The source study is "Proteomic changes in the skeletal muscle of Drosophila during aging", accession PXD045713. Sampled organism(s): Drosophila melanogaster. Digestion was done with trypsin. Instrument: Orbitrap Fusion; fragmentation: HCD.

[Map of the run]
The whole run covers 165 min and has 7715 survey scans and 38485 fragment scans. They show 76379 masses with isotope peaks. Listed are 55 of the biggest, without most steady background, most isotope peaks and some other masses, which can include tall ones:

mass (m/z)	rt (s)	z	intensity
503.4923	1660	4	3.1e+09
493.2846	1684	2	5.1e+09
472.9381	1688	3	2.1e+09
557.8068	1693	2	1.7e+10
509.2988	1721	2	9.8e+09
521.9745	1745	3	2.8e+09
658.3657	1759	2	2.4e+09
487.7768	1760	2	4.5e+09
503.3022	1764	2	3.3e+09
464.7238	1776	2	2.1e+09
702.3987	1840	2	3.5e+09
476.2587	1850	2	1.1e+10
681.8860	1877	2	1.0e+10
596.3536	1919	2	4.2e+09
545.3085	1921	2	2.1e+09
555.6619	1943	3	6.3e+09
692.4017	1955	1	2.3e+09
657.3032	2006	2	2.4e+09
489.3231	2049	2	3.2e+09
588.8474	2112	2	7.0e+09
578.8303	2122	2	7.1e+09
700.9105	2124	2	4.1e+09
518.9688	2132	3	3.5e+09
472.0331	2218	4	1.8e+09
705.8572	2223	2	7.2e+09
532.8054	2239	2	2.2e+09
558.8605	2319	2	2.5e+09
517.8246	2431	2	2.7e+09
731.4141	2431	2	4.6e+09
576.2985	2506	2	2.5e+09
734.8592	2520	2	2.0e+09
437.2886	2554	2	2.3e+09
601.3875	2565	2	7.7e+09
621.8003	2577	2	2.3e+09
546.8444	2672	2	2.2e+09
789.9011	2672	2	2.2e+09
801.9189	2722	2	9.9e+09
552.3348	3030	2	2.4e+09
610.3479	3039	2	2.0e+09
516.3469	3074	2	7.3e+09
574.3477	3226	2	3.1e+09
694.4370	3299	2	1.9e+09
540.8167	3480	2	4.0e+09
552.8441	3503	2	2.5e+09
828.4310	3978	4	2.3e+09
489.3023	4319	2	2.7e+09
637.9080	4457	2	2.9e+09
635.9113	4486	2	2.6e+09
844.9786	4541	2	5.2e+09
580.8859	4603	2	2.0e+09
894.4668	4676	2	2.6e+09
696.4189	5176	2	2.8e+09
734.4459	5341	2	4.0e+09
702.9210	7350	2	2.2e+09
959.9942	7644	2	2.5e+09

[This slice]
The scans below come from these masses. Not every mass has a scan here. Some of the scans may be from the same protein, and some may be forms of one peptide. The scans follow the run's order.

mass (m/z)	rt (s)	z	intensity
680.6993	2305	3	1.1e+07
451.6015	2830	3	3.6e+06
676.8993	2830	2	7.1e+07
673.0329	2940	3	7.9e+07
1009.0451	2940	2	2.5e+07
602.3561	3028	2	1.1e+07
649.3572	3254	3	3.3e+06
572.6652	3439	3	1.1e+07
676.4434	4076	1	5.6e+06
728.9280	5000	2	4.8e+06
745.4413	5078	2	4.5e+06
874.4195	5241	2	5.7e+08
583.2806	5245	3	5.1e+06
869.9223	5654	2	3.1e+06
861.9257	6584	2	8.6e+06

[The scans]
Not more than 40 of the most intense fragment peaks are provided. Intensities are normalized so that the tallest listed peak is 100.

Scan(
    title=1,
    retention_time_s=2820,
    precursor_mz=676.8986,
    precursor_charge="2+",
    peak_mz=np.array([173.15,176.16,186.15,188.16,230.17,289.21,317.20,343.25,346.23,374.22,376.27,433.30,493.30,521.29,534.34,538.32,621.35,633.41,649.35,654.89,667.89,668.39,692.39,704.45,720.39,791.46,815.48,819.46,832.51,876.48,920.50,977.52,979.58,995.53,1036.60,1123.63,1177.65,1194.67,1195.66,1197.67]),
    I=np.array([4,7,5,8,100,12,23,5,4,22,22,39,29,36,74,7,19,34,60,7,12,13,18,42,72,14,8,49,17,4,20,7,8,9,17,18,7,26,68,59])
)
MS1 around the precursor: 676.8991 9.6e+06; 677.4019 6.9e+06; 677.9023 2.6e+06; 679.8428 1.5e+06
Peptide: [TMT6plex]-SGFQAVTGK[TMT6plex] 99%
Assigned peaks: 230.17 [cleaved tag]; 289.21 [a(1)]; 317.20 [b(1)]; 346.23 [a(2)]; 374.22 [b(2)]; 376.27 [y(1)]; 433.30 [y(2)]; 493.30 [a(3)]; 521.29 [b(3)]; 534.34 [y(3)]; 621.35 [a(4)]; 633.41 [y(4)]; 649.35 [b(4)]; 667.89 [precursor-H2O 2+]; 668.39 [precursor-NH3 2+]; 692.39 [a(5)]; 704.45 [y(5)]; 720.39 [b(5)]; 791.46 [a(6)]; 815.48 [y(6)-NH3]; 819.46 [b(6)]; 832.51 [y(6)]; 920.50 [b(7)]; 977.52 [b(8)]; 979.58 [y(7)]; 1036.60 [y(8)]

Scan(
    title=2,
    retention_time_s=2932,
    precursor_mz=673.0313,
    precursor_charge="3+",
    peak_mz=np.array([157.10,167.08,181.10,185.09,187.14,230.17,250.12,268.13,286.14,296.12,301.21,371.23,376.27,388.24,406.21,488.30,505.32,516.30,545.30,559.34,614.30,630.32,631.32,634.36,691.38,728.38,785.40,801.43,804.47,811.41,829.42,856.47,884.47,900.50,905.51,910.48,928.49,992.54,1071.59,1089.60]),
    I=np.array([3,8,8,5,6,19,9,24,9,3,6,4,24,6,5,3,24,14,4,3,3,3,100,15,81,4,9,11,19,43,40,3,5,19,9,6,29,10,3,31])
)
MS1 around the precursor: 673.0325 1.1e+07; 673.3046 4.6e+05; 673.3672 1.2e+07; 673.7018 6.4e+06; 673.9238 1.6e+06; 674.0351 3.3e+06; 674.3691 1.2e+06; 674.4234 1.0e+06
Peptide: [TMT6plex]-ASQDPTVPSTIGEEK[TMT6plex] 99%
Assigned peaks: 157.10 [int PS-CO]; 167.08 [int PS-H2O]; 185.09 [int PS]; 230.17 [cleaved tag]; 268.13 [int PST-H2O]; 286.14 [int PST]; 301.21 [b(1)]; 376.27 [y(1)]; 388.24 [b(2)]; 488.30 [a(3)]; 505.32 [y(2)]; 516.30 [b(3)]; 545.30 [y(8) 2+]; 614.30 [b(4)-NH3]; 631.32 [b(4)]; 634.36 [y(3)]; 691.38 [y(4)]; 728.38 [b(5)]; 801.43 [a(6)]; 804.47 [y(5)]; 811.41 [b(6)-H2O]; 829.42 [b(6)]; 900.50 [a(7)]; 905.51 [y(6)]; 910.48 [b(7)-H2O]; 928.49 [b(7)]; 992.54 [y(7)]; 1071.59 [y(8)-H2O]; 1089.60 [y(8)]

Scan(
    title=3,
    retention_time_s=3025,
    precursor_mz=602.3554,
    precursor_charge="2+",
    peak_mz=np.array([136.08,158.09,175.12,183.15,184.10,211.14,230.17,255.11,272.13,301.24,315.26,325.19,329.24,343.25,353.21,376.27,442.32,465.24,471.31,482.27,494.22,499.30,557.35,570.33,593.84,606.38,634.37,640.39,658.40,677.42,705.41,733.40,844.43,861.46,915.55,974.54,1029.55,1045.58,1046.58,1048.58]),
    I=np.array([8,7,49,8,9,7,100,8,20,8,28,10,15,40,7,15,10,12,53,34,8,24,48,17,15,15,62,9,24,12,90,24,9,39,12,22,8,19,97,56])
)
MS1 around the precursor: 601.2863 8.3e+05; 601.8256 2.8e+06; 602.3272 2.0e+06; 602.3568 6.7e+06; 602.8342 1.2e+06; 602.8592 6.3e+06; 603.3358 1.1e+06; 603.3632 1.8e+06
Peptide: [TMT6plex]-LQYAPLNR 99%
Assigned peaks: 136.08 [immonium Y]; 158.09 [y(1)-NH3]; 175.12 [y(1)]; 183.15 [int PL-CO]; 211.14 [int PL]; 230.17 [cleaved tag]; 272.13 [y(2)-NH3]; 315.26 [a(1)]; 325.19 [int PLN]; 343.25 [b(1)]; 471.31 [b(2)]; 482.27 [y(4)-NH3]; 499.30 [y(4)]; 570.33 [y(5)]; 593.84 [precursor-NH3 2+]; 606.38 [a(3)]; 634.37 [b(3)]; 677.42 [a(4)]; 705.41 [b(4)]; 733.40 [y(6)]; 844.43 [y(7)-NH3]; 861.46 [y(7)]; 915.55 [b(6)]

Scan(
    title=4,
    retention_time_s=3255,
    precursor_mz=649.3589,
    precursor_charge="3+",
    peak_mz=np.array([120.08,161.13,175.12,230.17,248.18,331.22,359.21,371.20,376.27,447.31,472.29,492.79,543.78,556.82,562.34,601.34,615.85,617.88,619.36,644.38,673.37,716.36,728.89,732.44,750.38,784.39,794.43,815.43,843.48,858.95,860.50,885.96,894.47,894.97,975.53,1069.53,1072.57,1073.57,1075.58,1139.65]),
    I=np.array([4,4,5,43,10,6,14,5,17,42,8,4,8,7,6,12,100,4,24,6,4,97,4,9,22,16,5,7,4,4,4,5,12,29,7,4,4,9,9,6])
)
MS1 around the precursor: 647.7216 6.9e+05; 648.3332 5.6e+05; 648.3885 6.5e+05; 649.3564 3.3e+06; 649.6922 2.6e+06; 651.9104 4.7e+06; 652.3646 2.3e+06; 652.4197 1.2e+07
Peptide: [TMT6plex]-ELEDVRDQLGDAK[TMT6plex] 99%
Assigned peaks: 230.17 [cleaved tag]; 331.22 [a(1)]; 359.21 [b(1)]; 371.20 [int DVR]; 376.27 [y(1)]; 447.31 [y(2)]; 472.29 [b(2)]; 543.78 [b(7) 2+]; 562.34 [y(3)]; 601.34 [b(3)]; 615.85 [y(9) 2+]; 619.36 [y(4)]; 673.37 [y(10) 2+]; 716.36 [b(4)]; 728.89 [y(11)-H2O 2+]; 732.44 [y(5)]; 750.38 [b(11) 2+]; 794.43 [y(12) 2+]; 815.43 [b(5)]; 843.48 [y(6)-NH3]; 860.50 [y(6)]; 975.53 [y(7)]; 1069.53 [b(7)-NH3]

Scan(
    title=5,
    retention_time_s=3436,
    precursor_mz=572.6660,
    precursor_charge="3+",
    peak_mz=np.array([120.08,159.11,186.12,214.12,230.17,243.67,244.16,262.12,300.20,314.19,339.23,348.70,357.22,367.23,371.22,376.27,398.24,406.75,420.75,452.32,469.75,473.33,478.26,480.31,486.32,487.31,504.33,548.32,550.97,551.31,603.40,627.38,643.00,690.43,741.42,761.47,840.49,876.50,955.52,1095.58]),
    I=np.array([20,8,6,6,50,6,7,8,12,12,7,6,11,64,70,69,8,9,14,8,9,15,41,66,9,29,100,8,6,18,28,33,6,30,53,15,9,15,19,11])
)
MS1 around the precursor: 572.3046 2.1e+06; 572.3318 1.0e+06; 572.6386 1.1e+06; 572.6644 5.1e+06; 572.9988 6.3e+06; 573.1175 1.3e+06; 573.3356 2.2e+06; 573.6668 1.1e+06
Peptide: [TMT6plex]-HIFNVDASVQK[TMT6plex] 99%
Assigned peaks: 120.08 [immonium F]; 186.12 [int NV-CO]; 214.12 [int NV]; 230.17 [cleaved tag]; 244.16 [y(2)-NH3 2+]; 262.12 [int FN]; 314.19 [b(3) 2+]; 339.23 [a(1)]; 367.23 [b(1)]; 371.22 [b(4) 2+]; 376.27 [y(1)]; 420.75 [b(5) 2+]; 452.32 [a(2)]; 469.75 [b(6)-NH3 2+]; 478.26 [b(6) 2+]; 480.31 [b(2)]; 486.32 [y(2)-H2O]; 487.31 [y(2)-NH3]; 504.33 [y(2)]; 603.40 [y(3)]; 627.38 [b(3)]; 690.43 [y(4)]; 741.42 [b(4)]; 761.47 [y(5)]; 840.49 [b(5)]; 876.50 [y(6)]; 955.52 [b(6)]; 1095.58 [b(8)-H2O]

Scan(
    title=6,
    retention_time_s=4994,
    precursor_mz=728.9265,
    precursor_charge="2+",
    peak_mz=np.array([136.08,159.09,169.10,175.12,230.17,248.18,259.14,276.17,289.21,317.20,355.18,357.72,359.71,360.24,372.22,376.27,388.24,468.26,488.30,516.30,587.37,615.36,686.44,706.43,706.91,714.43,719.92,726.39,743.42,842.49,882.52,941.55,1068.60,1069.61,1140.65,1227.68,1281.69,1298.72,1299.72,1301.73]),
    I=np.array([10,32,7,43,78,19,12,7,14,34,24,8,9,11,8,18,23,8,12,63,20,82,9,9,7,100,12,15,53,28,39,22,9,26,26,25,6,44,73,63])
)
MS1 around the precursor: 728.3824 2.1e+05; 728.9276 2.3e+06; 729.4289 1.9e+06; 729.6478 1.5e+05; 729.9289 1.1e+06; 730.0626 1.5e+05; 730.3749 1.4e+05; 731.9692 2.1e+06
Peptide: [TMT6plex]-SAQVVPAWLTR 99%
Assigned peaks: 159.09 [immonium W]; 169.10 [int PA]; 175.12 [y(1)]; 230.17 [cleaved tag]; 259.14 [y(2)-NH3]; 276.17 [y(2)]; 289.21 [a(1)]; 317.20 [b(1)]; 355.18 [int PAW]; 360.24 [a(2)]; 372.22 [y(3)-NH3]; 388.24 [b(2)]; 468.26 [int PAWL]; 488.30 [a(3)]; 516.30 [b(3)]; 587.37 [a(4)]; 615.36 [b(4)]; 686.44 [a(5)]; 714.43 [b(5)]; 719.92 [precursor-H2O 2+]; 726.39 [y(6)-NH3]; 743.42 [y(6)]; 842.49 [y(7)]; 882.52 [b(7)]; 941.55 [y(8)]; 1068.60 [b(8)]; 1069.61 [y(9)]; 1140.65 [y(10)]

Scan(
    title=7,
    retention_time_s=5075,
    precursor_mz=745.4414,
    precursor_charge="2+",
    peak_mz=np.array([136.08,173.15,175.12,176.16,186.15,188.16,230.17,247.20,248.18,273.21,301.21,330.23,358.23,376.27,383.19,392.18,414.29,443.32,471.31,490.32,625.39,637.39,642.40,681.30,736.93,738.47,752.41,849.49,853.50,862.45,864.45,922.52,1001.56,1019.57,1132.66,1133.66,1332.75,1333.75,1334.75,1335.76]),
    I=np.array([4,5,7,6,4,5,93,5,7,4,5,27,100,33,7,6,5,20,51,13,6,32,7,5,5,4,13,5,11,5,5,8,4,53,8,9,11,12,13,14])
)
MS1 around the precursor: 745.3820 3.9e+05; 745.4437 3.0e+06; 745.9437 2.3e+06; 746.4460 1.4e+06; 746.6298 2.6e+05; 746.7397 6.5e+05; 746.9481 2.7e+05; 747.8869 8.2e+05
Peptide: [TMT6plex]-QLPGIDFNK[TMT6plex] 99%
Assigned peaks: 230.17 [cleaved tag]; 330.23 [a(1)]; 358.23 [b(1)]; 376.27 [y(1)]; 383.19 [int PGID]; 443.32 [a(2)]; 471.31 [b(2)]; 490.32 [y(2)]; 625.39 [b(4)]; 637.39 [y(3)]; 736.93 [precursor-NH3 2+]; 738.47 [b(5)]; 752.41 [y(4)]; 853.50 [b(6)]; 922.52 [y(6)]; 1001.56 [y(7)-H2O]; 1019.57 [y(7)]; 1132.66 [y(8)]; 1133.66 [y(8) 13C]

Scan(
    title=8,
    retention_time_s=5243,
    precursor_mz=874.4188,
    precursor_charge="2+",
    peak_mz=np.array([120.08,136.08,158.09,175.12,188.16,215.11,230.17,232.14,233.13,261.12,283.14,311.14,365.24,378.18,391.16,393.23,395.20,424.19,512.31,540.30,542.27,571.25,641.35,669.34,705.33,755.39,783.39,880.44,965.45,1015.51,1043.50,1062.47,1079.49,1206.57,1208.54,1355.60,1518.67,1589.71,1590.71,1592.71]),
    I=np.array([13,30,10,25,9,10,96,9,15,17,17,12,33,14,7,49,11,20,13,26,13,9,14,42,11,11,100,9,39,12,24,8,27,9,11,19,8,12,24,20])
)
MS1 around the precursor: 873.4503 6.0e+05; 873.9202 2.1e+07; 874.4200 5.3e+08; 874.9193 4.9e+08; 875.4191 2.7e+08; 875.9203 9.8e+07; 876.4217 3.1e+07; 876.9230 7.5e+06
Peptide: [TMT6plex]-YFENPYYFYGR 99%
Assigned peaks: 120.08 [immonium F]; 136.08 [immonium Y]; 158.09 [y(1)-NH3]; 175.12 [y(1)]; 215.11 [y(2)-NH3]; 230.17 [cleaved tag]; 232.14 [y(2)]; 233.13 [int PY-CO]; 261.12 [int PY]; 283.14 [int YF-CO]; 311.14 [int YF]; 365.24 [a(1)]; 378.18 [y(3)-NH3]; 391.16 [int FEN]; 393.23 [b(1)]; 395.20 [y(3)]; 424.19 [int PYY]; 512.31 [a(2)]; 540.30 [b(2)]; 542.27 [y(4)]; 571.25 [int PYYF]; 641.35 [a(3)]; 669.34 [b(3)]; 705.33 [y(5)]; 755.39 [a(4)]; 783.39 [b(4)]; 880.44 [b(5)]; 965.45 [y(7)]; 1015.51 [a(6)]; 1043.50 [b(6)]; 1062.47 [y(8)-NH3]; 1079.49 [y(8)]; 1206.57 [b(7)]; 1208.54 [y(9)]; 1355.60 [y(10)]

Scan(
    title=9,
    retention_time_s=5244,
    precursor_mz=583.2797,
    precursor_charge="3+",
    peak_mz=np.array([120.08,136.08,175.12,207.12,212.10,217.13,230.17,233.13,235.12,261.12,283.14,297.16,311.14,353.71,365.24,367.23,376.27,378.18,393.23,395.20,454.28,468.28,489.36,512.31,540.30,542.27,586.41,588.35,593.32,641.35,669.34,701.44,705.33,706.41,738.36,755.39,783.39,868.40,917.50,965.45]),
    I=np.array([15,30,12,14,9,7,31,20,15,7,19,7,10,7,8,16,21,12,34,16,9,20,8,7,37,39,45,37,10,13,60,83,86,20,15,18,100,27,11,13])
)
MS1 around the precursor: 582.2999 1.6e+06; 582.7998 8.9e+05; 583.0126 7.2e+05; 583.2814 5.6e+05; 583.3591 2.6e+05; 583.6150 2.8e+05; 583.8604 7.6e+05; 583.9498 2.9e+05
The same neutral mass as scan 8, at another charge and at about the same time. The peaks in common include that scan's b(2), b(3), b(4), y(1), y(3), y(4), y(5) and y(7).
Peptide: [TMT6plex]-YFENPYYFYGR 99%
Assigned peaks: 120.08 [immonium F]; 136.08 [immonium Y]; 175.12 [y(1)]; 212.10 [int NP]; 230.17 [cleaved tag]; 233.13 [int PY-CO]; 261.12 [int PY]; 283.14 [int YF-CO]; 311.14 [int YF]; 365.24 [a(1)]; 378.18 [y(3)-NH3]; 393.23 [b(1)]; 395.20 [y(3)]; 512.31 [a(2)]; 540.30 [b(2)]; 542.27 [y(4)]; 641.35 [a(3)]; 669.34 [b(3)]; 705.33 [y(5)]; 755.39 [a(4)]; 783.39 [b(4)]; 868.40 [y(6)]; 965.45 [y(7)]

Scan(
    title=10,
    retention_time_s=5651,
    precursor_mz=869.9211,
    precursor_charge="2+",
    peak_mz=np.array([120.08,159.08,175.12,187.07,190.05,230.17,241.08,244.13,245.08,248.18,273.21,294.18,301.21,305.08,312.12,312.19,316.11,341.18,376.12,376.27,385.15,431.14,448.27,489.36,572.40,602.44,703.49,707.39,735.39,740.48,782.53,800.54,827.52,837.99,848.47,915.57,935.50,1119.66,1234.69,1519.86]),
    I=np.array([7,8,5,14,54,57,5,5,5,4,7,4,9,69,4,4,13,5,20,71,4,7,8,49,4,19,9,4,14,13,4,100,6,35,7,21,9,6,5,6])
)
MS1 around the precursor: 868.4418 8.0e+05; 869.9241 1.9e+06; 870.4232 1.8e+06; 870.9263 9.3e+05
Peptide: [Acetyl]-M[Oxidation]DAEDGFDPTLLK[TMT6plex] 99%
Assigned peaks: 120.08 [immonium F]; 159.08 [int DA-CO]; 187.07 [int DA]; 190.05 [b(1)]; 230.17 [cleaved tag]; 241.08 [b(2)-CH4SO]; 245.08 [int ED]; 294.18 [int PTL-H2O]; 305.08 [b(2)]; 312.12 [b(3)-CH4SO]; 312.19 [int PTL]; 316.11 [int DAE]; 376.12 [b(3)]; 376.27 [y(1)]; 431.14 [int DAED]; 489.36 [y(2)]; 602.44 [y(3)]; 703.49 [y(4)]; 782.53 [y(5)-H2O]; 800.54 [y(5)]; 915.57 [y(6)]; 1119.66 [y(8)]; 1234.69 [y(9)]

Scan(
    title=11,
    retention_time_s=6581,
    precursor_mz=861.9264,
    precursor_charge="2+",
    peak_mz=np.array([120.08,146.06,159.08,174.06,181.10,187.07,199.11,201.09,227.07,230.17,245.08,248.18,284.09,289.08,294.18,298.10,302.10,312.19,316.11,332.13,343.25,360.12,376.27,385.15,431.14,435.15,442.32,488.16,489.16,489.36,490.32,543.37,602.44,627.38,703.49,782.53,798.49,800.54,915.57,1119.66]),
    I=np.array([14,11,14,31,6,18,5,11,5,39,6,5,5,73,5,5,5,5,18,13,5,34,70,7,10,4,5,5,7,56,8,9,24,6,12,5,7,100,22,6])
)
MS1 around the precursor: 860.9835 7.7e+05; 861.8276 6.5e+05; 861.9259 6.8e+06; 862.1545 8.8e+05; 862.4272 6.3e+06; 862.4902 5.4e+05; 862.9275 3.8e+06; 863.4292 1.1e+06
Against scan 10, the neutral mass is about 15.99 Da lighter. The peaks in common include scan 10's y(1), y(2), y(3), y(4), y(5), y(6) and y(8). Moved by the same mass: scan 10's b(1) to 174.06, b(2) to 289.08, b(3) to 360.12.
Peptide: [Acetyl]-MDAEDGFDPTLLK[TMT6plex] 99%
Assigned peaks: 120.08 [immonium F]; 146.06 [a(1)]; 159.08 [int DA-CO]; 174.06 [b(1)]; 181.10 [int PT-H2O]; 187.07 [int DA]; 199.11 [int PT]; 201.09 [int AE]; 227.07 [int ED-H2O]; 230.17 [cleaved tag]; 245.08 [int ED]; 284.09 [int EDG-H2O]; 289.08 [b(2)]; 294.18 [int PTL-H2O]; 298.10 [int DAE-H2O]; 302.10 [int EDG]; 312.19 [int PTL]; 316.11 [int DAE]; 332.13 [a(3)]; 360.12 [b(3)]; 376.27 [y(1)]; 431.14 [int DAED]; 435.15 [int DGFD]; 489.16 [b(4)]; 489.36 [y(2)]; 602.44 [y(3)]; 703.49 [y(4)]; 782.53 [y(5)-H2O]; 800.54 [y(5)]; 915.57 [y(6)]; 1119.66 [y(8)]

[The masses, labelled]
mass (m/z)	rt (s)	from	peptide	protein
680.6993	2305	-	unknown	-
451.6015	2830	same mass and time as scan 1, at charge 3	[TMT6plex]-SGFQAVTGK[TMT6plex]	eIF2beta
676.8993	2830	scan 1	[TMT6plex]-SGFQAVTGK[TMT6plex]	eIF2beta
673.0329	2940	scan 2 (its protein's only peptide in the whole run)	[TMT6plex]-ASQDPTVPSTIGEEK[TMT6plex]	hydroxyacylglutathione hydrolase (H1UUD4) (rests on one peptide)
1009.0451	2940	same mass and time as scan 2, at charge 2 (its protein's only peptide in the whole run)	[TMT6plex]-ASQDPTVPSTIGEEK[TMT6plex]	hydroxyacylglutathione hydrolase (H1UUD4) (rests on one peptide)
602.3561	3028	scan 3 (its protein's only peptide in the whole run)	[TMT6plex]-LQYAPLNR	Arr2 (rests on one peptide)
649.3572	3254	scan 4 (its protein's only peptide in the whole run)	[TMT6plex]-ELEDVRDQLGDAK[TMT6plex]	SMC1 (rests on one peptide)
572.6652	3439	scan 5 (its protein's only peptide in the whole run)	[TMT6plex]-HIFNVDASVQK[TMT6plex]	Sec6 (rests on one peptide)
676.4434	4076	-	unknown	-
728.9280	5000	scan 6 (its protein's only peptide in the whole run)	[TMT6plex]-SAQVVPAWLTR	AT04450p (Q8T4C5) (rests on one peptide)
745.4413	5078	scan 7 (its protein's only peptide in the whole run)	[TMT6plex]-QLPGIDFNK[TMT6plex]	MED9 (rests on one peptide)
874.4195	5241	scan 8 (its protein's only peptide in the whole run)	[TMT6plex]-YFENPYYFYGR	ND-B17.2 (rests on one peptide)
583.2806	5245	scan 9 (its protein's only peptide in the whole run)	[TMT6plex]-YFENPYYFYGR	ND-B17.2 (rests on one peptide)
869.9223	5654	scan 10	[Acetyl]-M[Oxidation]DAEDGFDPTLLK[TMT6plex]	eIF2beta
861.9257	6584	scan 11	[Acetyl]-MDAEDGFDPTLLK[TMT6plex]	eIF2beta

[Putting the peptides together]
- Scans 1, 10 and 11: 2 peptides of Eukaryotic translation initiation factor 2 subunit 2 (eIF2beta, P41375). These scans cover residues 1-13 and 295-303 of its 312 residues.